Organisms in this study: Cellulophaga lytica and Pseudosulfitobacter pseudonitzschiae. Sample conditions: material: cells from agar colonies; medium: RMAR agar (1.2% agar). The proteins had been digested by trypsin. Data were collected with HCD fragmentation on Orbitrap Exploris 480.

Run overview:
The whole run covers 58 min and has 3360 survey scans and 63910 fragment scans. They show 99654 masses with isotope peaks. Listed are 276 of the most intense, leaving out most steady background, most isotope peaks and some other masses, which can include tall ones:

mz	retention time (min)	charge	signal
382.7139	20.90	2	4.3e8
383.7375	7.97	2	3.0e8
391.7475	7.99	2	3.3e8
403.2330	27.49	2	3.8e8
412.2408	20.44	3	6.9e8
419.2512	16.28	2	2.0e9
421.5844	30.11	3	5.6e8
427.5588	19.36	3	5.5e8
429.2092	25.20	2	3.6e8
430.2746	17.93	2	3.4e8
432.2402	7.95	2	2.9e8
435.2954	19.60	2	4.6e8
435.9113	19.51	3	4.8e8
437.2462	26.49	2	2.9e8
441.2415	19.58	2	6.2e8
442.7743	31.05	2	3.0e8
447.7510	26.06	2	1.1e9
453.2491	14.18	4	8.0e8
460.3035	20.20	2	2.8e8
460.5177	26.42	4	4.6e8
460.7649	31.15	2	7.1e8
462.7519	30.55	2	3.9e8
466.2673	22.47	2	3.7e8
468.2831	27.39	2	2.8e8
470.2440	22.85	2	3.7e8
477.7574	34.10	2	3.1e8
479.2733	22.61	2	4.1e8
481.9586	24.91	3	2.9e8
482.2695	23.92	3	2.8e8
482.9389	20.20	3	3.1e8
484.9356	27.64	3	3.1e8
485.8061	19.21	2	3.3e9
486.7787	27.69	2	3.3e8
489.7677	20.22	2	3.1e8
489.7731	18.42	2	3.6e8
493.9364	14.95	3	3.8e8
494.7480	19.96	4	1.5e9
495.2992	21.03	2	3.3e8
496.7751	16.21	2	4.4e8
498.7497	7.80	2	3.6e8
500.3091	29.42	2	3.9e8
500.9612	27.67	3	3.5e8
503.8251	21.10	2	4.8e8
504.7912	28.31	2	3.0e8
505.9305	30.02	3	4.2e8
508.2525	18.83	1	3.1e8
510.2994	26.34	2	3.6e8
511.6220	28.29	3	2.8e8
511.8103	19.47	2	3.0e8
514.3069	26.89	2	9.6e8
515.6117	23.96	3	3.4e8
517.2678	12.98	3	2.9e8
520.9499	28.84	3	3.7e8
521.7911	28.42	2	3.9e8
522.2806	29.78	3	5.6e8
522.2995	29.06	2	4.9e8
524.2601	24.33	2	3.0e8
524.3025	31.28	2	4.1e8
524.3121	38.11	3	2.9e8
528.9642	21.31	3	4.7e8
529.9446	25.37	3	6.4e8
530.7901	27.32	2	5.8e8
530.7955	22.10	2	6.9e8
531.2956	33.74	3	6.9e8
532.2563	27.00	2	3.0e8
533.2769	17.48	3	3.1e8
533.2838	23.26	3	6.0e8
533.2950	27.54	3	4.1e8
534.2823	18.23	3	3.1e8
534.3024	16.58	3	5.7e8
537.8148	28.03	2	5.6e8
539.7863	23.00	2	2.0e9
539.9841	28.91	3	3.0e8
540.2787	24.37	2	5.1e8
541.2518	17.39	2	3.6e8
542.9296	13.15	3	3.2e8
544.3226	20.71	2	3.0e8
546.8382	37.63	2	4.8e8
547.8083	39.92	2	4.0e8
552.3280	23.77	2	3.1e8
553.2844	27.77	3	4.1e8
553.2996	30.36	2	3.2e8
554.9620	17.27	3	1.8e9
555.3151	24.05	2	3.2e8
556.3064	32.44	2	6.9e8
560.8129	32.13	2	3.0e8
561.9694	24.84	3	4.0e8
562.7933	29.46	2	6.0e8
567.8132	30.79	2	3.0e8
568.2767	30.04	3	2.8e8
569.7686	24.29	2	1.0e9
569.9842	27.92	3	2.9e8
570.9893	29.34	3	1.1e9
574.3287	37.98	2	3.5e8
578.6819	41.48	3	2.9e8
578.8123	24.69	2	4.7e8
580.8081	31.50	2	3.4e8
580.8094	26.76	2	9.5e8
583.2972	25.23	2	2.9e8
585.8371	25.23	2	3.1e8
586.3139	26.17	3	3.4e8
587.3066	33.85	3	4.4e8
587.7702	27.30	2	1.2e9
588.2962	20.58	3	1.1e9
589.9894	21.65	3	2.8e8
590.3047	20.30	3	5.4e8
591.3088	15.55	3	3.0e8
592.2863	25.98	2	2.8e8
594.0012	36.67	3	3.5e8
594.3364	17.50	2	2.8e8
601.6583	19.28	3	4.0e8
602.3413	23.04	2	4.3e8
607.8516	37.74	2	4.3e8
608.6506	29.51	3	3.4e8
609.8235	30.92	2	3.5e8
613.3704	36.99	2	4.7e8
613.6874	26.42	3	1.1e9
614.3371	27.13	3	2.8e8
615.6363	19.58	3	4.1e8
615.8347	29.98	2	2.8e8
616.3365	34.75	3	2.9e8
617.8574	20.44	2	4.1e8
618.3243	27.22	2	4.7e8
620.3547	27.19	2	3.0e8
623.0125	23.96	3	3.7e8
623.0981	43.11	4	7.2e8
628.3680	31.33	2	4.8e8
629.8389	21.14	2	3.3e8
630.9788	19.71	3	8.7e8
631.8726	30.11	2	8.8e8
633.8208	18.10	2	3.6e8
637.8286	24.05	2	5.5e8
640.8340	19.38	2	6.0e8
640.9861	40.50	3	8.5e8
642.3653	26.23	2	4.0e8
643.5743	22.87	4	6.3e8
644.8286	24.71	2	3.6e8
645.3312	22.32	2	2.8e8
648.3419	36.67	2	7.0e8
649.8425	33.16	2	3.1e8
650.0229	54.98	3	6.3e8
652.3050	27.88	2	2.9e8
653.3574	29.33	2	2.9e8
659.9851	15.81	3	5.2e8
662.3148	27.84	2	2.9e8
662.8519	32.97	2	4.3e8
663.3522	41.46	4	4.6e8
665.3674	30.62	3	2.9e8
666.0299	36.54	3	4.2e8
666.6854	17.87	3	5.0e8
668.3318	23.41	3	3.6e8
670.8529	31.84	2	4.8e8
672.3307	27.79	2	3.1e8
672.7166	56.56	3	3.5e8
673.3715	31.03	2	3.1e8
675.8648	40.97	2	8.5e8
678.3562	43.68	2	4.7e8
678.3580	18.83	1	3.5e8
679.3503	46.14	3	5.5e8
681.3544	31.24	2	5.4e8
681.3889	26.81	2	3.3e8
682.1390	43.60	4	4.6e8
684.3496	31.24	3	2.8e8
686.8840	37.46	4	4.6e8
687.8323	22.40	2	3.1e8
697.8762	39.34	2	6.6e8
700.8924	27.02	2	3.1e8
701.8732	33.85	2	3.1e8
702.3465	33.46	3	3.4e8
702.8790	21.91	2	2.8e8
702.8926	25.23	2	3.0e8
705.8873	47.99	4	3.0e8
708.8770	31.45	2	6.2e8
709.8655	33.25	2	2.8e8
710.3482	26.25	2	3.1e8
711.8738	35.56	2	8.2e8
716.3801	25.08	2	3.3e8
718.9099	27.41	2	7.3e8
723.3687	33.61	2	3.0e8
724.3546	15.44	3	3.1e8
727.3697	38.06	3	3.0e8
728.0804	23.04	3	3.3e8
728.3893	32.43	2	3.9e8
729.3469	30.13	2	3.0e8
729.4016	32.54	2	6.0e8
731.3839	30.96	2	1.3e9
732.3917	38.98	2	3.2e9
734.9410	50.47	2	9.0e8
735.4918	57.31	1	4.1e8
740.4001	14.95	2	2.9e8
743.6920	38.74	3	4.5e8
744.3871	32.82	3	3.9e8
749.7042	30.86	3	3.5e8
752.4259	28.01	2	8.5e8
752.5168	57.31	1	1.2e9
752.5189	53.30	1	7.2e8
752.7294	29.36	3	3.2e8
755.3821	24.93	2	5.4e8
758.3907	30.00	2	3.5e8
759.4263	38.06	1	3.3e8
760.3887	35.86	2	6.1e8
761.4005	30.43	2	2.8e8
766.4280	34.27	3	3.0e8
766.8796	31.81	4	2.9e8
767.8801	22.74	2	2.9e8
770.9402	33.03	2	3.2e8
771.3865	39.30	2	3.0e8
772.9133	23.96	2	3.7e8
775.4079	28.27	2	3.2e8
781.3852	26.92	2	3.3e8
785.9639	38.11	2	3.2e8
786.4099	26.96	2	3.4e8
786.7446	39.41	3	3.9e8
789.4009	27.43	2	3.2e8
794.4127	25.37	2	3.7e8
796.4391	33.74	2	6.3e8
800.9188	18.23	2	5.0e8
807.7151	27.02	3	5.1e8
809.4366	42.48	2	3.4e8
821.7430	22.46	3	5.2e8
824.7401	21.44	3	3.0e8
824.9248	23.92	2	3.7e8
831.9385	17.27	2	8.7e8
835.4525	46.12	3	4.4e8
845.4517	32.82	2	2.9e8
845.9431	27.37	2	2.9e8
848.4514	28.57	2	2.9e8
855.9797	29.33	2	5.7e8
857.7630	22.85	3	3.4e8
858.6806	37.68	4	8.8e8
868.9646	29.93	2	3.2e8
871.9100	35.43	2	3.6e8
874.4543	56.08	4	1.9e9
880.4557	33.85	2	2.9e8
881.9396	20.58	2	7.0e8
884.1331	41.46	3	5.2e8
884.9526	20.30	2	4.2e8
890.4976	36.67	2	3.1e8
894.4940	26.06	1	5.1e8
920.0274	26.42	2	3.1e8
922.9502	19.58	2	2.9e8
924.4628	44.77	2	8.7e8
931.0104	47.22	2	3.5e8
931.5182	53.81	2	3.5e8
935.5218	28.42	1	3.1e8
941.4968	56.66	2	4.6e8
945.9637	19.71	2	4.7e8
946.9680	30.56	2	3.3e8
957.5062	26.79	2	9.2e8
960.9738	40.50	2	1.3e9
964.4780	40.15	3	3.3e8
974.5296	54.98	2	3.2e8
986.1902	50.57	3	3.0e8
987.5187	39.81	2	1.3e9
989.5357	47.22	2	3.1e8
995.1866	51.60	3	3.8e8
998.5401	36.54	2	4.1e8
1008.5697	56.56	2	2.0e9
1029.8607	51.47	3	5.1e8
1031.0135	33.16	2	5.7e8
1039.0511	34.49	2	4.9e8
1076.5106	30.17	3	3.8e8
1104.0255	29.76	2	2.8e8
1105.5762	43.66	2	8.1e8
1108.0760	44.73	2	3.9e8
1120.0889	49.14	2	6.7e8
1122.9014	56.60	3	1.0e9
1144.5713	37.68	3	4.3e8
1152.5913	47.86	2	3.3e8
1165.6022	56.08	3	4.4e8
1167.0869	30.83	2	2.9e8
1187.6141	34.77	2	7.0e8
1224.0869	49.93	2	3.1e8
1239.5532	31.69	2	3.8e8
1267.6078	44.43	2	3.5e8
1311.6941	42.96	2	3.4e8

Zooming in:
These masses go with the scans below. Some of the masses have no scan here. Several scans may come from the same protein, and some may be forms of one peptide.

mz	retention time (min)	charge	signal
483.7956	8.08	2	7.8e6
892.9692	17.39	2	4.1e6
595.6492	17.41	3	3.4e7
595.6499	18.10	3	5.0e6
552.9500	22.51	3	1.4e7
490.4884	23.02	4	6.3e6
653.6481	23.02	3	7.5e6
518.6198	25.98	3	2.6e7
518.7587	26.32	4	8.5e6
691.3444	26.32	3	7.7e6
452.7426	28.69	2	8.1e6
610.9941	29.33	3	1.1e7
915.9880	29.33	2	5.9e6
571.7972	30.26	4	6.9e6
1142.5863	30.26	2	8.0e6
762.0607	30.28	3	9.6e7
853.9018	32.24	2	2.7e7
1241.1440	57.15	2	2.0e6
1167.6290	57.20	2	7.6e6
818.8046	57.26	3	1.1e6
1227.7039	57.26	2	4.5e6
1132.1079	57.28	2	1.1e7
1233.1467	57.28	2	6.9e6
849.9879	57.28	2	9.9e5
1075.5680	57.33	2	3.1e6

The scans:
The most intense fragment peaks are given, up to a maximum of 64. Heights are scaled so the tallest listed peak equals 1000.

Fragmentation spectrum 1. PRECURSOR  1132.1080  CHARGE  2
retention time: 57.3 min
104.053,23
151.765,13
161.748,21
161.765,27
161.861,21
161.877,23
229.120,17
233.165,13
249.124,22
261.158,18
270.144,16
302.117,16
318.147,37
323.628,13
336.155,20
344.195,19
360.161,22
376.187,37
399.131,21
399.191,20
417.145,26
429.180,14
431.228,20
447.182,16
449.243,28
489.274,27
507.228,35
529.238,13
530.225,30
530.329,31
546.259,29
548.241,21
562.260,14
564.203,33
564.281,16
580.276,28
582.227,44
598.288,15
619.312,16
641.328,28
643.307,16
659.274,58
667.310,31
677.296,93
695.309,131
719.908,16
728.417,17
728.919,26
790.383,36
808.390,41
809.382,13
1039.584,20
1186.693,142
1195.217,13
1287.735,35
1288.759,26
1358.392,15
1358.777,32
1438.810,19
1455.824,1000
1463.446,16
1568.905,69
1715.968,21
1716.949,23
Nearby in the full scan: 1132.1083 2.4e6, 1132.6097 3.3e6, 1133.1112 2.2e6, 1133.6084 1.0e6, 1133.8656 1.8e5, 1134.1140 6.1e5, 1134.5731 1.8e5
Matched peaks:
  530.329 y4
  1186.693 y10
  1287.735 y11
  1358.777 y12
  1455.824 y13
  728.417 y13^2+
  1568.905 y14
  1715.968 y15
  229.120 b2
  360.161 b3
  548.241 b5
  695.309 b6
  808.390 b7
  1438.810 y13-NH3
  719.908 y13-NH3^2+
  429.180 b4-H2O
  530.225 b5-H2O
  677.296 b6-H2O
  790.383 b7-H2O
  667.310 a6
  233.165 int FI-CO
  249.124 int TF
  261.158 int FI
  270.144 int PAT
  318.147 int STF-H2O
  336.155 int STF
  449.243 int STFI
  104.053 immonium M
  728.919 y13^2+ M+1
Likeliest peptide: LDMSTFIPATPFGILELLER - 0.99

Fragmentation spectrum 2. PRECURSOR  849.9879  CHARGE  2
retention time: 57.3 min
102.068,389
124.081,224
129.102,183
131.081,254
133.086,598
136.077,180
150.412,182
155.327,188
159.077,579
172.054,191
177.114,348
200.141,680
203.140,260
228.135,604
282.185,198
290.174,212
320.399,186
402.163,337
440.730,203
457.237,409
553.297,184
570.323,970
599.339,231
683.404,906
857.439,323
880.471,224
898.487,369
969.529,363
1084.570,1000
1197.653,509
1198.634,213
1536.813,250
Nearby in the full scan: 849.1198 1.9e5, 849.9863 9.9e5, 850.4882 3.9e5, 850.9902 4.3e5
Matched peaks:
  203.140 y2
  290.174 y3
  228.135 b2
  457.237 b4
  570.323 b5
  683.404 b6
  898.487 b8
  969.529 b9
  1084.570 b10
  1197.653 b11
  553.297 b5-NH3
  200.141 a2
  131.081 int SA-CO
  159.077 int SA
  402.163 int SQAD
Likeliest peptide: NITQIISQADIVISAL - 0.99

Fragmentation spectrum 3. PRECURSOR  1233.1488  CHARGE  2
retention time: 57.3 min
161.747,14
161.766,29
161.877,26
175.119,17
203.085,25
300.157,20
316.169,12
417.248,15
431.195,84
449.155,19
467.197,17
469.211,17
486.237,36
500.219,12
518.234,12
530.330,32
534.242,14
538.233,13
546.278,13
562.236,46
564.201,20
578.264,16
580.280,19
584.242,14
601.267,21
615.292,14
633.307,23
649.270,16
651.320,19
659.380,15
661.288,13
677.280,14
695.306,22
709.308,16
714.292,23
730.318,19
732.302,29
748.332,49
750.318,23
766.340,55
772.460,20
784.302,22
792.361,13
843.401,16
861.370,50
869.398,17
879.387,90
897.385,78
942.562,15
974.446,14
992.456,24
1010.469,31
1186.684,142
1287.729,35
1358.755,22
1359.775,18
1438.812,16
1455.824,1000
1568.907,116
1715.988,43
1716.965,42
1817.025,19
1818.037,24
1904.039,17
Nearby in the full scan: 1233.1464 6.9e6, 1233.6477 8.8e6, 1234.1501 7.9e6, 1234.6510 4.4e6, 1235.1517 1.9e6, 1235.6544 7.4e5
Compared with scan 1, this peptide measures about 202.08 Da heavier. The two peak together, so the shorter may have broken off the longer in the ion source. Recurring here: that scan's y4, y10, y11, y13, y14 and y15. Shifted by that mass: that scan's b2 to 431.195 (b4 here), b3 to 562.236 (b5 here), b5 to 750.318 (b7 here), b6 to 897.385 (b8 here), b7 to 1010.469 (b9 here).
Matched peaks:
  175.119 y1
  417.248 y3
  530.330 y4
  772.460 y6
  942.562 y8
  1186.684 y10
  1287.729 y11
  1455.824 y13
  1568.907 y14
  1715.988 y15
  1817.025 y16
  1904.039 y17
  203.085 b2
  316.169 b3
  431.195 b4
  562.236 b5
  649.270 b6
  750.318 b7
  897.385 b8
  1010.469 b9
  732.302 b7-H2O
  992.456 b9-H2O
  534.242 a5
  300.157 int ALD
  467.197 int MSTF
  1818.037 y16 M+1
Likeliest peptide: MALDMSTFIPATPFGILELLER - 0.99

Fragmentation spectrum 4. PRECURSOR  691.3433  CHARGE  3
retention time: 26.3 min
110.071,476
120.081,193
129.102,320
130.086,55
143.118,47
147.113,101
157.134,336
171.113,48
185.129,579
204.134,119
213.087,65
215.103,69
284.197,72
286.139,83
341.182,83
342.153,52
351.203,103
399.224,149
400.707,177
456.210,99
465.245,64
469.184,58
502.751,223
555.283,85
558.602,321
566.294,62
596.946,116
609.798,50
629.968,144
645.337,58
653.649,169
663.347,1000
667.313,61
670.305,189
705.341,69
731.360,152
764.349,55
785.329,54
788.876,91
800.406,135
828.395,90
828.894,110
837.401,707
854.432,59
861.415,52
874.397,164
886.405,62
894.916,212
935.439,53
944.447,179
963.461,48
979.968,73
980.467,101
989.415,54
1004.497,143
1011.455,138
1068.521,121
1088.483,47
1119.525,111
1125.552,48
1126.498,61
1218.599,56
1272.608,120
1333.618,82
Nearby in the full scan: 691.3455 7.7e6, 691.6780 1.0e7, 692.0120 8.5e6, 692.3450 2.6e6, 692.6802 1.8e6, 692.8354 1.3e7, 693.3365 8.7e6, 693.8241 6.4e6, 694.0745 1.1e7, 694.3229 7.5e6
Matched peaks:
  147.113 y1
  204.134 y2
  351.203 y3
  465.245 y4
  566.294 y5
  663.347 y6
  800.406 y7
  400.707 y7^2+
  1004.497 y9
  502.751 y9^2+
  1119.525 y10
  1218.599 y11
  609.798 y11^2+
  1333.618 y12
  667.313 y12^2+
  731.360 y13^2+
  788.876 y14^2+
  837.401 y15^2+
  894.916 y16^2+
  596.946 y16^3+
  944.447 y17^2+
  629.968 y17^3+
  979.968 y18^2+
  653.649 y18^3+
  185.129 b2
  284.197 b3
  399.224 b4
  854.432 b8
  1068.521 b10
  1125.552 b11
  1272.608 b12
  705.341 b13^2+
  861.415 b16^2+
  963.461 b18^2+
  129.102 y1-H2O
  130.086 y1-NH3
  645.337 y6-H2O
  828.395 y15-H2O^2+
  828.894 y15-NH3^2+
  886.405 y16-NH3^2+
  935.439 y17-H2O^2+
  157.134 a2
  143.118 int AV-CO
  171.113 int AV
  213.087 int DP
  215.103 int VD
  286.139 int AVD
  341.182 int PDK
  456.210 int DPDK
  670.305 int PDKDVD
  110.071 immonium H
  120.081 immonium F
  980.467 y18^2+ M+1
Likeliest peptide: LAVDPDKDVDGFHPTNFGK - 0.99

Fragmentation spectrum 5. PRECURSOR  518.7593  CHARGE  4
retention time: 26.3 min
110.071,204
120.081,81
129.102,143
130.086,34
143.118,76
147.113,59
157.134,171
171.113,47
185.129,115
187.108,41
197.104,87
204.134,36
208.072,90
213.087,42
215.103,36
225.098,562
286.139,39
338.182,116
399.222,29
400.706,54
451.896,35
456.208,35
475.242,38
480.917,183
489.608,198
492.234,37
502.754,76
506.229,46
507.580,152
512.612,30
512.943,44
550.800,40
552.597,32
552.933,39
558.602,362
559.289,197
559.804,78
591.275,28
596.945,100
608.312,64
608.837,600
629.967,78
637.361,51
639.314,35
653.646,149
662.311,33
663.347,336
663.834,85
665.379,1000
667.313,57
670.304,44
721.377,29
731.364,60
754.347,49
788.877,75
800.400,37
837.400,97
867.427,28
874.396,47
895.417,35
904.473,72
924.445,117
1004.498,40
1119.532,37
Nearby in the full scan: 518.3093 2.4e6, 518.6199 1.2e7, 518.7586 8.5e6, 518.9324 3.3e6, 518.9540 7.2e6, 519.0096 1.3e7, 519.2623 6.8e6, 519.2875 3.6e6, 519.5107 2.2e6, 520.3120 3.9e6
The same neutral mass as scan 4, in a different charge state and at about the same time. Shared peaks include scan 4's y10, y12^2+, y13^2+, y14^2+, y15^2+, y16^3+, y17^3+ and y18^3+.
Matched peaks:
  147.113 y1
  204.134 y2
  663.347 y6
  800.400 y7
  400.706 y7^2+
  1004.498 y9
  502.754 y9^2+
  1119.532 y10
  667.313 y12^2+
  731.364 y13^2+
  788.877 y14^2+
  837.400 y15^2+
  558.602 y15^3+
  596.945 y16^3+
  629.967 y17^3+
  653.646 y18^3+
  185.129 b2
  399.222 b4
  129.102 y1-H2O
  130.086 y1-NH3
  187.108 y2-NH3
  157.134 a2
  286.139 int AVD
  456.208 int DPDK
  670.304 int PDKDVD
  110.071 immonium H
  120.081 immonium F
Likeliest peptide: LAVDPDKDVDGFHPTNFGK - 0.99

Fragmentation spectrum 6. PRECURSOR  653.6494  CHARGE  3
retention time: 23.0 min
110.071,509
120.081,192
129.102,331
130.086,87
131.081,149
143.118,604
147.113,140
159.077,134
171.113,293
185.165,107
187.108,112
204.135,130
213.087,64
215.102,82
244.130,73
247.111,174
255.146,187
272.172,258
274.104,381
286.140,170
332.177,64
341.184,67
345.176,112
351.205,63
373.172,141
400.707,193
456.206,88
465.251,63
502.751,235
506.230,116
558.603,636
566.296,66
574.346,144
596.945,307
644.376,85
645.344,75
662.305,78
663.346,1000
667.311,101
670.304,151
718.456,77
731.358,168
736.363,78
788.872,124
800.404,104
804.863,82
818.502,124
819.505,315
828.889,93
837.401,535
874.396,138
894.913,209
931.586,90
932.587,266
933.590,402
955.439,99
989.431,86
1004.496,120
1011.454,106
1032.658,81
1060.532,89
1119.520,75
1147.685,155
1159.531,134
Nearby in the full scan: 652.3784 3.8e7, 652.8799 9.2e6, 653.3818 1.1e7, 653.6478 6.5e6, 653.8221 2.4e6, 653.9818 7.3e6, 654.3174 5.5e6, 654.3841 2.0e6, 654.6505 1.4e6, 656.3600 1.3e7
Compared with scan 4, the neutral mass is about 113.08 Da lighter. Shared peaks include that scan's y9^2+, y10, y12^2+, y13^2+, y14^2+, y15^2+, y16^2+ and y16^3+. Moved by the same mass, divided by the ion's charge: that scan's b3 to 171.113 (b2 here), b4 to 286.140 (b3 here), b10 to 955.439 (b9 here), b12 to 1159.531 (b11 here), b16^2+ to 804.863 (b15^2+ here).
Matched peaks:
  147.113 y1
  204.135 y2
  351.205 y3
  465.251 y4
  566.296 y5
  663.346 y6
  332.177 y6^2+
  800.404 y7
  400.707 y7^2+
  1004.496 y9
  502.751 y9^2+
  1119.520 y10
  667.311 y12^2+
  731.358 y13^2+
  788.872 y14^2+
  837.401 y15^2+
  558.603 y15^3+
  894.913 y16^2+
  596.945 y16^3+
  171.113 b2
  286.140 b3
  955.439 b9
  1159.531 b11
  804.863 b15^2+
  129.102 y1-H2O
  130.086 y1-NH3
  187.108 y2-NH3
  828.889 y15-NH3^2+
  143.118 a2
  213.087 int DP
  215.102 int VD
  244.130 int DK
  341.184 int PDK
  456.206 int DPDK
  670.304 int PDKDVD
  110.071 immonium H
  120.081 immonium F
Likeliest peptide: AVDPDKDVDGFHPTNFGK - 0.99

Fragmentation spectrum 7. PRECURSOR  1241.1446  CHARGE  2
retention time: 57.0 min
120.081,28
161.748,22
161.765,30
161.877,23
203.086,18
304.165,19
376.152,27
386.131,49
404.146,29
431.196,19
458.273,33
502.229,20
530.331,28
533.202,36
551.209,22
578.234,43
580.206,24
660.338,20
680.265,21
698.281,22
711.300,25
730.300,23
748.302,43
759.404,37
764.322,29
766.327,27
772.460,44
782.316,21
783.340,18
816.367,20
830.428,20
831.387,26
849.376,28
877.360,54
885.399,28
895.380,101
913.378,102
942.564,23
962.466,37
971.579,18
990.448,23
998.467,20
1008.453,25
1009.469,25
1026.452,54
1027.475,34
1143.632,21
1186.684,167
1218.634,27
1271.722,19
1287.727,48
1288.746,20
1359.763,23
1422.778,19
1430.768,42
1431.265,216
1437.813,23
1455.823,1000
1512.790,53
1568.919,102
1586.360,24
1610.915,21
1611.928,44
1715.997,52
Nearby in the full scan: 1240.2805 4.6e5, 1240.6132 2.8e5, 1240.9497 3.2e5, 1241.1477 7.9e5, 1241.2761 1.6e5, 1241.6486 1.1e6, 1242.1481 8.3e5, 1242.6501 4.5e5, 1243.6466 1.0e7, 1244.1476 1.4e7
Relative to scan 3, the neutral mass is about 15.99 Da heavier. Recurring here: that scan's y4, y6, y8, y10, y11, y13, y14 and y15. Moved by the same mass: that scan's b5 to 578.234, b8 to 913.378, b9 to 1026.452.
Matched peaks:
  304.165 y2
  530.331 y4
  772.460 y6
  942.564 y8
  1186.684 y10
  1287.727 y11
  1455.823 y13
  1568.919 y14
  1715.997 y15
  203.086 b2
  431.196 b4
  578.234 b5
  913.378 b8
  1026.452 b9
  1437.813 y13-H2O
  748.302 b7-H2O
  895.380 b8-H2O
  962.466 b9-CH4SO
  1008.453 b9-H2O
  998.467 a9
  376.152 int LDM(ox)
  120.081 immonium F
Likeliest peptide: MALDM(ox)STFIPATPFGILELLER - 0.99

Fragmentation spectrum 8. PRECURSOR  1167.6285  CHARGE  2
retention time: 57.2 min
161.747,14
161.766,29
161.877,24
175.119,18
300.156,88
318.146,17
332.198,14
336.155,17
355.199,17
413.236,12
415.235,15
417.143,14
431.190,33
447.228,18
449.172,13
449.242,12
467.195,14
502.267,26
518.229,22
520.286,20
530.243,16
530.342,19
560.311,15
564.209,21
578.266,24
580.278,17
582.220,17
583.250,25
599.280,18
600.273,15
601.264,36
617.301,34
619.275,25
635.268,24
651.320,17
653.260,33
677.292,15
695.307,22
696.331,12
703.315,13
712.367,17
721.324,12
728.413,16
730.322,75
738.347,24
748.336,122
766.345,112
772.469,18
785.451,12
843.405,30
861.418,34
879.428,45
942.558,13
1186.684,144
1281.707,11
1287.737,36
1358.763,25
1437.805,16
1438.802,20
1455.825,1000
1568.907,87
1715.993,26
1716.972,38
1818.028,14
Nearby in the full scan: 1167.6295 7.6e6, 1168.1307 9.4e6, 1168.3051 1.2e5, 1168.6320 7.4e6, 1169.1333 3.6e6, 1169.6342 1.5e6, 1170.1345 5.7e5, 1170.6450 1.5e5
Against scan 1, the neutral mass is about 71.04 Da heavier. Shared peaks include scan 1's y10, y11, y12, y13, y13^2+, y14 and y15. Shifted by that mass: scan 1's b2 to 300.156 (b3 here), b5 to 619.275 (b6 here), b6 to 766.345 (b7 here), b7 to 879.428 (b8 here).
Matched peaks:
  175.119 y1
  942.558 y8
  1186.684 y10
  1287.737 y11
  1358.763 y12
  1455.825 y13
  728.413 y13^2+
  1568.907 y14
  1715.993 y15
  300.156 b3
  431.190 b4
  518.229 b5
  619.275 b6
  766.345 b7
  879.428 b8
  1437.805 y13-H2O
  1438.802 y13-NH3
  601.264 b6-H2O
  748.336 b7-H2O
  861.418 b8-H2O
  738.347 a7
  318.146 int STF-H2O
  336.155 int STF
  415.235 int PFGI
  449.242 int STFI
  467.195 int MSTF
Likeliest peptide: ALDMSTFIPATPFGILELLER - 0.99

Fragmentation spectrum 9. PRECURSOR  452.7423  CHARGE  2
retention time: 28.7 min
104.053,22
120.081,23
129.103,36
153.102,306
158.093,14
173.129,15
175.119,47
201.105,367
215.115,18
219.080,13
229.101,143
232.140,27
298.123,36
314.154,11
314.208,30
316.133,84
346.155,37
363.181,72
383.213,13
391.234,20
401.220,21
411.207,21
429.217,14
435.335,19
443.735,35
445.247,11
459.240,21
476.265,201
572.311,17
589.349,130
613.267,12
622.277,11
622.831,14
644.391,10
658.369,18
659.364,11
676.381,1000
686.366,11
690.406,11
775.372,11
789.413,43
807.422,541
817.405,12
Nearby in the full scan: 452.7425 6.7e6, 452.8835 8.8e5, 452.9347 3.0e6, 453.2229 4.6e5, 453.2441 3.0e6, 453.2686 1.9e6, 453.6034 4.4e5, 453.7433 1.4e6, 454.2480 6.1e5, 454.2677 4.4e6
Matched peaks:
  175.119 y1
  232.140 y2
  363.181 y3
  476.265 y4
  589.349 y5
  676.381 y6
  807.422 y7
  229.101 b2
  316.133 b3
  429.217 b4
  158.093 y1-NH3
  215.115 y2-NH3
  346.155 y3-NH3
  459.240 y4-NH3
  658.369 y6-H2O
  789.413 y7-H2O
  298.123 b3-H2O
  411.207 b4-H2O
  201.105 a2
  401.220 a4
  443.735 precursor-H2O^2+
  219.080 int MS
  314.208 int SIL
  445.247 int MSIL
  104.053 immonium M
Likeliest peptide: PMSILMGR - 0.99

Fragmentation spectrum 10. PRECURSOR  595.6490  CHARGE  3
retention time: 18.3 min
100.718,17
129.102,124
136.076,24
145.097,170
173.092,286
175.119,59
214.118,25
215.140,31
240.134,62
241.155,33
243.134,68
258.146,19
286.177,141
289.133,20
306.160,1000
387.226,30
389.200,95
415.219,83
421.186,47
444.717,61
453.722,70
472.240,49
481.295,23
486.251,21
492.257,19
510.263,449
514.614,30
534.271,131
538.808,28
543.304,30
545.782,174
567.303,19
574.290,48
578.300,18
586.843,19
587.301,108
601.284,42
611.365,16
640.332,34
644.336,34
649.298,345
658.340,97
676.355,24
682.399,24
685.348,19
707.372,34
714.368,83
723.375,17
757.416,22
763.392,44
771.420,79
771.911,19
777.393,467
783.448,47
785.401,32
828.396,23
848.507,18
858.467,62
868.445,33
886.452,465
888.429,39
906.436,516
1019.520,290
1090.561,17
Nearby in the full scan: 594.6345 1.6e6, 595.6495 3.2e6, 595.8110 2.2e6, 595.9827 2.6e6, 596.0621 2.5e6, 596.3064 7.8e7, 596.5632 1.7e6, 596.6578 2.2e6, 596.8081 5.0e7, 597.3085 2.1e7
Matched peaks:
  644.336 y6
  757.416 y7
  858.467 y8
  707.372 y14^2+
  640.332 b6
  828.396 b8
  129.102 y1-H2O
  389.200 y4-NH3
Likeliest peptide: KGWPGNSTVTLTHSATK - 0.90
Likely interfering peptide: TALEKDIDMR (2+), giving b2 173.092, y1 175.119, b3 286.177, y2 306.160, b4 415.219, y3 421.186, y4 534.271, y5 649.298, b6 658.340, b7 771.420, y6 777.393, b8 886.452, y7 906.436, y8 1019.520, y9 1090.561

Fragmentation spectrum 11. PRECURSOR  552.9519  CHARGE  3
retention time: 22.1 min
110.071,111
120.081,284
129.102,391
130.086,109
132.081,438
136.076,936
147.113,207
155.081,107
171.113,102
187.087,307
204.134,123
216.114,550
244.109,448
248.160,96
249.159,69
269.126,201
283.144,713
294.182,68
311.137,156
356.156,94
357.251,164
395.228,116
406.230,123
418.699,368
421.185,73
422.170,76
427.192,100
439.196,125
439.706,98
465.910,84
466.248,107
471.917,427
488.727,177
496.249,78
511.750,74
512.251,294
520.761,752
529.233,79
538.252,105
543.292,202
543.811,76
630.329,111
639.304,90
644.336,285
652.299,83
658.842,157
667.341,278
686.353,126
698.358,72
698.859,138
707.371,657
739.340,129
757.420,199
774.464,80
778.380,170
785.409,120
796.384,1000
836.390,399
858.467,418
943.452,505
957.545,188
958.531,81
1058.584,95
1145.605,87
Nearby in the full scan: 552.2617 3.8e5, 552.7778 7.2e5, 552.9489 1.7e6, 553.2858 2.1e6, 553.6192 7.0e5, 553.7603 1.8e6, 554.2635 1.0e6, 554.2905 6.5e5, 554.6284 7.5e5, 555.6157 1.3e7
Against scan 10, this peptide measures about 128.09 Da lighter. Recurring here: that scan's y6, y7, y8 and y14^2+.
Matched peaks:
  147.113 y1
  248.160 y2
  406.230 y4
  543.292 y5
  644.336 y6
  757.420 y7
  858.467 y8
  957.545 y9
  1058.584 y10
  1145.605 y11
  630.329 y12^2+
  658.842 y13^2+
  707.371 y14^2+
  471.917 y14^3+
  244.109 b2
  129.102 y1-H2O
  130.086 y1-NH3
  698.358 y14-H2O^2+
  698.859 y14-NH3^2+
  216.114 a2
  269.126 int PGN
  356.156 int PGNS
  110.071 immonium H
Likeliest peptide: GWPGNSTVTLTHSATK - 0.99
Likely interfering peptide: YFENSATFK (2+), giving y2 294.182, b2 311.137, y3 395.228, y6 667.341, y7 796.384, y8 943.452

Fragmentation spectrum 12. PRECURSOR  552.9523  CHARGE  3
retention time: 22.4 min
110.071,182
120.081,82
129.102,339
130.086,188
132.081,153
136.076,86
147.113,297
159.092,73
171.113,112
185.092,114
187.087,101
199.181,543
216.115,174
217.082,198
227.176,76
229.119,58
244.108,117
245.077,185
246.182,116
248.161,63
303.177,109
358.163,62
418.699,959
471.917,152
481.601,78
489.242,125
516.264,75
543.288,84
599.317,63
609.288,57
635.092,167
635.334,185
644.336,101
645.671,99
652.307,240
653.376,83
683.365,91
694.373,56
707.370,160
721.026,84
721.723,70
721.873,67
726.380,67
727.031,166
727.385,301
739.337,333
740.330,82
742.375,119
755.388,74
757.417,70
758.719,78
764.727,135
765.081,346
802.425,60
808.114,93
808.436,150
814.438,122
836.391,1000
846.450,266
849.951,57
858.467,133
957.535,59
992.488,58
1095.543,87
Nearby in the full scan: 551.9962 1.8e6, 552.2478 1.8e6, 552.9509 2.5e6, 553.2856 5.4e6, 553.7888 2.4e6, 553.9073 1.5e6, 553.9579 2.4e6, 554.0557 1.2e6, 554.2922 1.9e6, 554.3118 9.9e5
Same precursor as scan 11 and at about the same time. Recurring here: that scan's y2, y5, y6, y7, y8, y9, y14^2+ and y14^3+.
Matched peaks:
  147.113 y1
  248.161 y2
  543.288 y5
  644.336 y6
  757.417 y7
  858.467 y8
  957.535 y9
  707.370 y14^2+
  471.917 y14^3+
  244.108 b2
  129.102 y1-H2O
  130.086 y1-NH3
  216.115 a2
  110.071 immonium H
  159.092 immonium W
Likeliest peptide: GWPGNSTVTLTHSATK - 0.99

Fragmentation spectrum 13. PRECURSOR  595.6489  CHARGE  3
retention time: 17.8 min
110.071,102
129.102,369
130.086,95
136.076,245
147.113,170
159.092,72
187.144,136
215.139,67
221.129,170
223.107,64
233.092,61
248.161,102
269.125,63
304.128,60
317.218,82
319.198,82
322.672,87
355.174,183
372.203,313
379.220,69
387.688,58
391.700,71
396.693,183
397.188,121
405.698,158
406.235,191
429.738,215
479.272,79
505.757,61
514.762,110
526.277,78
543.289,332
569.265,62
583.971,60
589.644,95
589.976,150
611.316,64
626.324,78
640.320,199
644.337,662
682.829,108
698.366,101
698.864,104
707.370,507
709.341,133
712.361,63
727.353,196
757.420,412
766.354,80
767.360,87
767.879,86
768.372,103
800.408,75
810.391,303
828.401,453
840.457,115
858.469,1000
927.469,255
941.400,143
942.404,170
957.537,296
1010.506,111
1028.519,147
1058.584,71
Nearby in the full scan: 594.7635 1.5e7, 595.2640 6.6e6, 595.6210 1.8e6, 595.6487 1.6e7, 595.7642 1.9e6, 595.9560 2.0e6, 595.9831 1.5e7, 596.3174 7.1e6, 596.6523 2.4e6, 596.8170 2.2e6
Same precursor as scan 10 and at about the same time. Shared peaks include that scan's b6, b8, y6, y7, y8 and y14^2+.
Matched peaks:
  147.113 y1
  248.161 y2
  319.198 y3
  543.289 y5
  644.337 y6
  322.672 y6^2+
  757.420 y7
  858.469 y8
  429.738 y8^2+
  957.537 y9
  479.272 y9^2+
  1058.584 y10
  707.370 y14^2+
  800.408 y15^2+
  372.203 b3
  526.277 b5
  640.320 b6
  727.353 b7
  828.401 b8
  927.469 b9
  1028.519 b10
  514.762 b10^2+
  129.102 y1-H2O
  130.086 y1-NH3
  626.324 y6-H2O
  840.457 y8-H2O
  698.366 y14-H2O^2+
  698.864 y14-NH3^2+
  355.174 b3-NH3
  709.341 b7-H2O
  810.391 b8-H2O
  405.698 b8-H2O^2+
  1010.506 b10-H2O
  505.757 b10-H2O^2+
  589.644 precursor-H2O^3+
  589.976 precursor-NH3^3+
  187.144 int TL-CO
  215.139 int TL
  269.125 int PGN
  110.071 immonium H
  159.092 immonium W
Likeliest peptide: KGWPGNSTVTLTHSATK - 0.99

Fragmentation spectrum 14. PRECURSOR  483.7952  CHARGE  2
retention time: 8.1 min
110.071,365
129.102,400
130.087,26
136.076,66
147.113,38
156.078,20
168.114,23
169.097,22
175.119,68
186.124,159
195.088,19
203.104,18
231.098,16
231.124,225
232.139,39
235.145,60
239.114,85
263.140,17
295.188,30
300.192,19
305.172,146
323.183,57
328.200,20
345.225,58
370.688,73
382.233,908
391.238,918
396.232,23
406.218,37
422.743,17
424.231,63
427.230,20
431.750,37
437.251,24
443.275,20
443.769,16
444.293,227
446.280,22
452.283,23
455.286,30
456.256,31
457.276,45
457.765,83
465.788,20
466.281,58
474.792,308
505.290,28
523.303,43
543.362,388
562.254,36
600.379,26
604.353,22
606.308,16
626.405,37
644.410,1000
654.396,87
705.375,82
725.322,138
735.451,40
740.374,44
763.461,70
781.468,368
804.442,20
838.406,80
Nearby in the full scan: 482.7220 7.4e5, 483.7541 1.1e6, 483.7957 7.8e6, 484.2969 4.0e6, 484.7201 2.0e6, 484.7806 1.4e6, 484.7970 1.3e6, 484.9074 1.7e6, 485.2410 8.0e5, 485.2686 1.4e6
Matched peaks:
  175.119 y1
  232.139 y2
  345.225 y3
  444.293 y4
  543.362 y5
  644.410 y6
  781.468 y7
  391.238 y7^2+
  455.286 y8^2+
  186.124 b2
  323.183 b3
  424.231 b4
  523.303 b5
  735.451 b7
  328.200 y3-NH3
  626.405 y6-H2O
  763.461 y7-H2O
  382.233 y7-H2O^2+
  446.280 y8-H2O^2+
  168.114 b2-H2O
  169.097 b2-NH3
  305.172 b3-H2O
  406.218 b4-H2O
  505.290 b5-H2O
  604.353 b6-H2O
  295.188 a3
  474.792 precursor-H2O^2+
  239.114 int HT
  300.192 int TVV
  437.251 int HTVV
  466.281 int KHTV
  110.071 immonium H
Likeliest peptide: GKHTVVIGR - 0.99

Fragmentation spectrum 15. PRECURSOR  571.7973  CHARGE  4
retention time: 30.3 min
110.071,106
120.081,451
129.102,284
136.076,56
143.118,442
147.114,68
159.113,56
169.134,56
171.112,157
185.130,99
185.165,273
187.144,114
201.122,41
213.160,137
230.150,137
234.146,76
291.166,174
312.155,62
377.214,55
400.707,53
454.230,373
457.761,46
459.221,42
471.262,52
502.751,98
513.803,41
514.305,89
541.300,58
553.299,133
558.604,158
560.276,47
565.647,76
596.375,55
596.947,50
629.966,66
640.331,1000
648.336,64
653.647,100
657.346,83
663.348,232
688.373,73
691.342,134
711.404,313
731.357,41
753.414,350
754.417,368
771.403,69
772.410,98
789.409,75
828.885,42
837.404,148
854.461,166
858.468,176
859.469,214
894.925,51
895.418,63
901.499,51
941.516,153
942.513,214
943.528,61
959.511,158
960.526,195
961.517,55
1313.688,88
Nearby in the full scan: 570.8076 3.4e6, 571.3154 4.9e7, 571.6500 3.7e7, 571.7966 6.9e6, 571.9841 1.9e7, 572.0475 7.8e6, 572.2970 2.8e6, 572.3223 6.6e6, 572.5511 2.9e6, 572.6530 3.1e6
Relative to scan 5, the neutral mass is about 212.15 Da heavier. Shared peaks include that scan's y7^2+, y9^2+, y13^2+, y15^2+, y15^3+, y16^3+, y17^3+ and y18^3+.
Matched peaks:
  147.114 y1
  663.348 y6
  400.707 y7^2+
  502.751 y9^2+
  731.357 y13^2+
  837.404 y15^2+
  558.604 y15^3+
  894.925 y16^2+
  596.947 y16^3+
  629.966 y17^3+
  653.647 y18^3+
  691.342 y19^3+
  213.160 b2
  129.102 y1-H2O
  828.885 y15-NH3^2+
  185.165 a2
  312.155 int VDP
  110.071 immonium H
  120.081 immonium F
Likeliest peptide: VLLAVDPDKDVDGFHPTNFGK - 0.99
Likely interfering peptide: GITKPVDFTISVYGSK (3+), giving b2 171.112, y2 234.146, y3 291.166, y4 454.230, y5 553.299, b6 596.375, y6 640.331, b7 711.404, y7 753.414, y8 854.461

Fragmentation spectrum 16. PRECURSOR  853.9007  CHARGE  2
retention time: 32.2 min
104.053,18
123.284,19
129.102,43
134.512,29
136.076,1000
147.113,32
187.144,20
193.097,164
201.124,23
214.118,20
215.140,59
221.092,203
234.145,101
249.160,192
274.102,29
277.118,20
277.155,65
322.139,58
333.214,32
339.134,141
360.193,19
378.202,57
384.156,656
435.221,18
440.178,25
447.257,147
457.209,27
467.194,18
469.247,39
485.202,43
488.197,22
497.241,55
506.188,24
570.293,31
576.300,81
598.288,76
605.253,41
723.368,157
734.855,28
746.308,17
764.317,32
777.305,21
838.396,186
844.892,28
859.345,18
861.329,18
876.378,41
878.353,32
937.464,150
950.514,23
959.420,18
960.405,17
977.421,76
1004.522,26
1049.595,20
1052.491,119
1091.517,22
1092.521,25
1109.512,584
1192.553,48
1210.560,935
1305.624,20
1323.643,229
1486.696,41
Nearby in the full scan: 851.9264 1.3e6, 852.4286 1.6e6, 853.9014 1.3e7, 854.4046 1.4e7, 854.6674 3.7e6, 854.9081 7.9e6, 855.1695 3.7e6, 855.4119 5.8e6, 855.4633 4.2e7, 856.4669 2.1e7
Matched peaks:
  147.113 y1
  234.145 y2
  333.214 y3
  447.257 y4
  576.300 y5
  723.368 y6
  838.396 y7
  937.464 y8
  1052.491 y9
  1109.512 y10
  1210.560 y11
  1323.643 y12
  1486.696 y13
  221.092 b2
  384.156 b3
  497.241 b4
  598.288 b5
  129.102 y1-H2O
  1192.553 y11-H2O
  1305.624 y12-H2O
  734.855 y13-H2O^2+
  193.097 a2
  469.247 a4
  570.293 a5
  844.892 precursor-H2O^2+
  187.144 int IT-CO
  214.118 int NV
  215.140 int IT
  249.160 int YI-CO
  274.102 int TGD
  277.118 int FE
  277.155 int YI
  360.193 int YIT-H2O
  378.202 int YIT
  435.221 int YITG
  506.188 int DFEN
  136.076 immonium Y
Likeliest peptide: GYYITGDVDFENVSK - 0.99

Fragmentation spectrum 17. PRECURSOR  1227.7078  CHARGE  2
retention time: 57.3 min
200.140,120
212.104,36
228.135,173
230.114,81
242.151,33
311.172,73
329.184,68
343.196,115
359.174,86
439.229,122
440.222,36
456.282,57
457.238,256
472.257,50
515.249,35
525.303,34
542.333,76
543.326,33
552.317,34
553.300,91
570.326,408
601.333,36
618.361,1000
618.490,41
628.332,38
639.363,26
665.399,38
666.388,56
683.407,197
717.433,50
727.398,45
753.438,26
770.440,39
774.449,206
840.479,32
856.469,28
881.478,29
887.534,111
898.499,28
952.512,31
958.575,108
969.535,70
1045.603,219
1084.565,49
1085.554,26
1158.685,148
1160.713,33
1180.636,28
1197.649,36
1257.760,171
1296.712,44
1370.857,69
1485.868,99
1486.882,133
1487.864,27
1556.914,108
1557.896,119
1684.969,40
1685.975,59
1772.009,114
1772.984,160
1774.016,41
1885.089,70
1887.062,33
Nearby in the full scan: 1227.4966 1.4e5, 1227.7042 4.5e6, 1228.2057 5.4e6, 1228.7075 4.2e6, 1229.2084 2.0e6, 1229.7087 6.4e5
Compared with scan 2, this peptide measures about 755.44 Da heavier. The peaks in common include scan 2's b2, b4, b5, b6, b8, b9, b10 and b11. Moved by the same mass: that scan's y2 to 958.575 (y9 here), y3 to 1045.603 (y10 here).
Matched peaks:
  618.361 y5
  717.433 y6
  774.449 y7
  887.534 y8
  958.575 y9
  1045.603 y10
  1158.685 y11
  1257.760 y12
  1370.857 y13
  1485.868 y14
  1556.914 y15
  1684.969 y16
  1772.009 y17
  1885.089 y18
  228.135 b2
  329.184 b3
  457.238 b4
  570.326 b5
  683.407 b6
  770.440 b7
  898.499 b8
  969.535 b9
  1084.565 b10
  1197.649 b11
  1296.712 b12
  601.333 y5-NH3
  311.172 b3-H2O
  439.229 b4-H2O
  440.222 b4-NH3
  552.317 b5-H2O
  553.300 b5-NH3
  665.399 b6-H2O
  666.388 b6-NH3
  881.478 b8-NH3
  952.512 b9-NH3
  1180.636 b11-NH3
  200.140 a2
  542.333 a5
  212.104 int PN
  230.114 int TQ
  242.151 int QI
  343.196 int ITQ
  359.174 int PNF
  456.282 int ITQI
  472.257 int PNFL
  1486.882 y14 M+1
  1685.975 y16 M+1
Likeliest peptide: NITQIISQADIVISALGVPNFLK - 0.99

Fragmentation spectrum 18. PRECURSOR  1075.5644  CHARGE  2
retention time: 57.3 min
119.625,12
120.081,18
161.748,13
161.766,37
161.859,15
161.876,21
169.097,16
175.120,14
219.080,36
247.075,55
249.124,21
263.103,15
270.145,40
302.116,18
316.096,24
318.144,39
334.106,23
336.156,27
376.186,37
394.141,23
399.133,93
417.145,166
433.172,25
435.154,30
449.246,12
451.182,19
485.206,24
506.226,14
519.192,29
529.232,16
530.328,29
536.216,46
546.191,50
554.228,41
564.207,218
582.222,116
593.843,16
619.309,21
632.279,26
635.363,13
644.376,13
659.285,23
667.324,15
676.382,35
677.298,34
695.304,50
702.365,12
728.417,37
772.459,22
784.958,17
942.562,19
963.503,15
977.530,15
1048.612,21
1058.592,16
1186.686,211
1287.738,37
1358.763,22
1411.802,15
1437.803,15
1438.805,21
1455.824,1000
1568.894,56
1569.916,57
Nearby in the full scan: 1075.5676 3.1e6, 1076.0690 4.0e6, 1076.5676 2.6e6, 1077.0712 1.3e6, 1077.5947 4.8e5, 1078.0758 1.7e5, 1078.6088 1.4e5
Relative to scan 1, the neutral mass is about 113.09 Da lighter. The peaks in common include scan 1's y4, y10, y11, y12, y13, y13^2+ and y14. Moved by the same mass: scan 1's b3 to 247.075 (b2 here), b5 to 435.154 (b4 here), b6 to 582.222 (b5 here), b7 to 695.304 (b6 here).
Matched peaks:
  175.120 y1
  530.328 y4
  772.459 y6
  942.562 y8
  1186.686 y10
  593.843 y10^2+
  1287.738 y11
  644.376 y11^2+
  1358.763 y12
  1455.824 y13
  728.417 y13^2+
  1568.894 y14
  784.958 y14^2+
  247.075 b2
  334.106 b3
  435.154 b4
  582.222 b5
  695.304 b6
  635.363 y11-H2O^2+
  1437.803 y13-H2O
  1438.805 y13-NH3
  316.096 b3-H2O
  417.145 b4-H2O
  564.207 b5-H2O
  677.298 b6-H2O
  219.080 a2
  554.228 a5
  169.097 int PA
  249.124 int TF
  270.145 int PAT
  318.144 int STF-H2O
  336.156 int STF
  120.081 immonium F
Likeliest peptide: DMSTFIPATPFGILELLER - 0.99

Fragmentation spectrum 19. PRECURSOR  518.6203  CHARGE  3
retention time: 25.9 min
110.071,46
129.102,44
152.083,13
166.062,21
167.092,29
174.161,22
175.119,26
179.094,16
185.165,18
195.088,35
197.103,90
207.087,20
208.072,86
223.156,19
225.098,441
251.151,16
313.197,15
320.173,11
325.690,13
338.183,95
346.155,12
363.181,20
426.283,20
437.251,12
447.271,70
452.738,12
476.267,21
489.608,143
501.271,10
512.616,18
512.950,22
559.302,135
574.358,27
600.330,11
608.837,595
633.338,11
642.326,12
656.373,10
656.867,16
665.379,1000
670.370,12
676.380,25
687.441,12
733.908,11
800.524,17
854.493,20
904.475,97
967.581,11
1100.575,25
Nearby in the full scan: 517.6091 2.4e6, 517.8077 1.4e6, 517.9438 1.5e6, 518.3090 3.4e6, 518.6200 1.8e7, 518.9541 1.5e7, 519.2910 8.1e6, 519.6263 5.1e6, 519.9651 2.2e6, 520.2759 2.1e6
Against scan 9, the neutral mass is about 649.37 Da heavier. Recurring here: that scan's y1, y3, y4 and y6.
Matched peaks:
  175.119 y1
  363.181 y3
  476.267 y4
  676.380 y6
  904.475 y8
  452.738 y8^2+
  559.302 y10^2+
  608.837 y11^2+
  665.379 y12^2+
  733.908 y13^2+
  489.608 y13^3+
  225.098 b2
  338.183 b3
  437.251 b4
  325.690 b6^2+
  346.155 y3-NH3
  1100.575 y10-NH3
  656.373 y12-H2O^2+
  656.867 y12-NH3^2+
  207.087 b2-H2O
  320.173 b3-H2O
  197.103 a2
  512.616 precursor-H2O^3+
  223.156 int HI-CO
  251.151 int HI
  313.197 int VGR
  426.283 int IVGR
  110.071 immonium H
  512.950 precursor-H2O^3+ M+1
Likeliest peptide: SHIVGRPMSILMGR - 0.99

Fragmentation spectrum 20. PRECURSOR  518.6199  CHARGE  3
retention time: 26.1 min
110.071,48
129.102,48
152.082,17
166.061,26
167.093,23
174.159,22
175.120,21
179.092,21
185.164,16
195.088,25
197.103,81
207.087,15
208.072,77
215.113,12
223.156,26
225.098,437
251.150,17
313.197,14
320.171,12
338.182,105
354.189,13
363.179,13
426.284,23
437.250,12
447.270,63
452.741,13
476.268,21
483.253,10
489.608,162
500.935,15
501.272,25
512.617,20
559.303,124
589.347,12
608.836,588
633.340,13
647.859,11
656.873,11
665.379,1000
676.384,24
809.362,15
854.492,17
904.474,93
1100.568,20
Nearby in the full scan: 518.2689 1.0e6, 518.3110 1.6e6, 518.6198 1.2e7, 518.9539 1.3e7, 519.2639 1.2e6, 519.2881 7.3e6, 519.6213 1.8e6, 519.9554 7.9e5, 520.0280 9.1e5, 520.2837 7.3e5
The same precursor as scan 19 and at about the same time. The peaks in common include that scan's y4, y6, y8, y8^2+, y10^2+, y11^2+, y12^2+ and y13^3+.
Matched peaks:
  175.120 y1
  363.179 y3
  476.268 y4
  589.347 y5
  676.384 y6
  904.474 y8
  452.741 y8^2+
  559.303 y10^2+
  608.836 y11^2+
  665.379 y12^2+
  489.608 y13^3+
  225.098 b2
  338.182 b3
  437.250 b4
  483.253 b9^2+
  215.113 y2-NH3
  1100.568 y10-NH3
  207.087 b2-H2O
  320.171 b3-H2O
  197.103 a2
  512.617 precursor-H2O^3+
  223.156 int HI-CO
  251.150 int HI
  313.197 int VGR
  426.284 int IVGR
  110.071 immonium H
Likeliest peptide: SHIVGRPMSILMGR - 0.99

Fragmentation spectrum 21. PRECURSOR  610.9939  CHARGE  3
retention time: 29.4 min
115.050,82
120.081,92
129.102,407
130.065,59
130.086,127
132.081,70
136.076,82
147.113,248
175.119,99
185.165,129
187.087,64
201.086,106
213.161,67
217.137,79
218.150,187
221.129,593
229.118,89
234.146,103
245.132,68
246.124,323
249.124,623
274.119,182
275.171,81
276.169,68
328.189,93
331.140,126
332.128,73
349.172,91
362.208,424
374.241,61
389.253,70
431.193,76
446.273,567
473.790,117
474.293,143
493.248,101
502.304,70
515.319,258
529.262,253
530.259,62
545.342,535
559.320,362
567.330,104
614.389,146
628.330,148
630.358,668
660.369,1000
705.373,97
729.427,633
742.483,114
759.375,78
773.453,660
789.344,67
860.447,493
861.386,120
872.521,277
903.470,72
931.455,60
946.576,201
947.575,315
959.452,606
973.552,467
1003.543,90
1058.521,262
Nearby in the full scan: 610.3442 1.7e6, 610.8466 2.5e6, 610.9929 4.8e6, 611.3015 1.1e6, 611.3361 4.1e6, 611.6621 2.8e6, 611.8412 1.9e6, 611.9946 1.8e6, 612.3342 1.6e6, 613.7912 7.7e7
Matched peaks:
  175.119 y1
  276.169 y2
  389.253 y3
  446.273 y4
  545.342 y5
  660.369 y6
  773.453 y7
  872.521 y8
  201.086 b2
  332.128 b3
  431.193 b4
  789.344 b7
  959.452 b9
  1058.521 b10
  628.330 y12-NH3^2+
  931.455 a9
  328.189 int VID
Likeliest peptide: AEMVKDDAVVIDVGITR - 0.99
Likely interfering peptide: SWGFKVPTVAK (2+), giving y1 147.113, y2 218.150, b2 274.119, b3 331.140, y5 515.319, y6 614.389, b6 705.373, y7 742.483, b8 903.470, y9 946.576

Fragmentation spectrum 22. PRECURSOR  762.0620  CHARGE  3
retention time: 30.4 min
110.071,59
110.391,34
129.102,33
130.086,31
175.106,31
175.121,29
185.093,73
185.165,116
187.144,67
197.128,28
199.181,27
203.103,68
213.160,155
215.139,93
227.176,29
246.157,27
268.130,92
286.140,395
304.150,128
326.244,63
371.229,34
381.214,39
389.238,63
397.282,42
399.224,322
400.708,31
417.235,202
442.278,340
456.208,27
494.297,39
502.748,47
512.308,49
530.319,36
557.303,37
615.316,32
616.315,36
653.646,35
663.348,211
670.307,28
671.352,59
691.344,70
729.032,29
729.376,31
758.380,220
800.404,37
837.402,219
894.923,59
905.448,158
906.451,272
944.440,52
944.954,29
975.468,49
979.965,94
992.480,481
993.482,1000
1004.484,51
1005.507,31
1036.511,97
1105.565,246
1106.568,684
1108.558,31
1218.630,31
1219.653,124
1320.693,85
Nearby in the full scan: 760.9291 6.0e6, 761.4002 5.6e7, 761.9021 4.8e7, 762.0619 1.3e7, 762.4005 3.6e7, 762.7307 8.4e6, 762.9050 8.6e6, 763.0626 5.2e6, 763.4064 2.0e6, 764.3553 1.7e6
The same neutral mass as scan 15, at another charge and at about the same time. Recurring here: scan 15's b2, y6, y7^2+, y9^2+, y15^2+, y16^2+, y18^3+ and y19^3+.
Matched peaks:
  663.348 y6
  800.404 y7
  400.708 y7^2+
  1004.484 y9
  502.748 y9^2+
  837.402 y15^2+
  894.923 y16^2+
  944.440 y17^2+
  979.965 y18^2+
  653.646 y18^3+
  1036.511 y19^2+
  691.344 y19^3+
  729.032 y20^3+
  213.160 b2
  326.244 b3
  397.282 b4
  129.102 y1-H2O
  130.086 y1-NH3
  185.165 a2
  110.071 immonium H
Likeliest peptide: VLLAVDPDKDVDGFHPTNFGK - 0.90
Likely interfering peptide: TTTIISFSNDPVAR (2+), giving b2 203.103, y2 246.157, b3 304.150, b4 417.235, y4 442.278, b5 530.319, y5 557.303, y6 671.352, y7 758.380, y8 905.448, y9 992.480, y10 1105.565

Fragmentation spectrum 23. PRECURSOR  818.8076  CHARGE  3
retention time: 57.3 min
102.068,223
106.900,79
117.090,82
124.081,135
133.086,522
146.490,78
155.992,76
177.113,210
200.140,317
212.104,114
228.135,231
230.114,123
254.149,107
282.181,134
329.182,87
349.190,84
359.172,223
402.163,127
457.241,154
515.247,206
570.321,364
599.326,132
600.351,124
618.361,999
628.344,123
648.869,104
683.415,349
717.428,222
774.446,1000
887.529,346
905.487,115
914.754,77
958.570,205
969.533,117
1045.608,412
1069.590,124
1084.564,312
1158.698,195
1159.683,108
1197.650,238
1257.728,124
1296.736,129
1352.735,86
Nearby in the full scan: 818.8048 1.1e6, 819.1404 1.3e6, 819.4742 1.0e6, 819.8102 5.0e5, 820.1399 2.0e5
Same neutral mass as scan 17, in a different charge state and at about the same time. Recurring here: scan 17's b12, y5, y6, y7, y8, y9, y10 and y11.
Matched peaks:
  618.361 y5
  717.428 y6
  774.446 y7
  887.529 y8
  958.570 y9
  1045.608 y10
  1158.698 y11
  228.135 b2
  329.182 b3
  457.241 b4
  570.321 b5
  683.415 b6
  969.533 b9
  1084.564 b10
  1197.650 b11
  1296.736 b12
  200.140 a2
  212.104 int PN
  230.114 int TQ
  254.149 int GVP
  359.172 int PNF
  402.163 int SQAD
Likeliest peptide: NITQIISQADIVISALGVPNFLK - 0.99

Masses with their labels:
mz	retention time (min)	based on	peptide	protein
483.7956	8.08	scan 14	GKHTVVIGR	folD
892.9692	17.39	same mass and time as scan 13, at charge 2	KGWPGNSTVTLTHSATK	folD
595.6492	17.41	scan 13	KGWPGNSTVTLTHSATK	folD
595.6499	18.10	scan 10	KGWPGNSTVTLTHSATK	folD
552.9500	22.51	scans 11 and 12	GWPGNSTVTLTHSATK	folD
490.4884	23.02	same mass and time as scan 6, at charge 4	AVDPDKDVDGFHPTNFGK	folD
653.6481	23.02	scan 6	AVDPDKDVDGFHPTNFGK	folD
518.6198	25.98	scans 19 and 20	SHIVGRPMSILMGR	folD
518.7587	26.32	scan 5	LAVDPDKDVDGFHPTNFGK	folD
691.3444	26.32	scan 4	LAVDPDKDVDGFHPTNFGK	folD
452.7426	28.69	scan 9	PMSILMGR	folD
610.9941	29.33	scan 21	AEMVKDDAVVIDVGITR	folD
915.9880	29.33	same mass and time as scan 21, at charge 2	AEMVKDDAVVIDVGITR	folD
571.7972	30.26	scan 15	VLLAVDPDKDVDGFHPTNFGK	folD
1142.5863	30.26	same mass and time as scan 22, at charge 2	VLLAVDPDKDVDGFHPTNFGK	folD
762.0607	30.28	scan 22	VLLAVDPDKDVDGFHPTNFGK	folD
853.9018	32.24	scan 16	GYYITGDVDFENVSK	folD
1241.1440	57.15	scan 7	MALDM(ox)STFIPATPFGILELLER	folD
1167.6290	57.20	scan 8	ALDMSTFIPATPFGILELLER	folD
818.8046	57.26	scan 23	NITQIISQADIVISALGVPNFLK	folD
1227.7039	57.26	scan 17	NITQIISQADIVISALGVPNFLK	folD
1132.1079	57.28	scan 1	LDMSTFIPATPFGILELLER	folD
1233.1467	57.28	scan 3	MALDMSTFIPATPFGILELLER	folD
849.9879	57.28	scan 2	NITQIISQADIVISAL	folD
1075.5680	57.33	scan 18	DMSTFIPATPFGILELLER	folD

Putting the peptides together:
- Scans 1, 2, 3, 4, 5, 6, 7, 8, 9, 10, 11, 12, 13, 14, 15, 16, 17, 18, 19, 20, 21, 22 and 23: 16 peptides of Bifunctional protein FolD (folD, F0RF32). These scans cover residues 108-150, 157-236 and 245-259 of its 295 residues.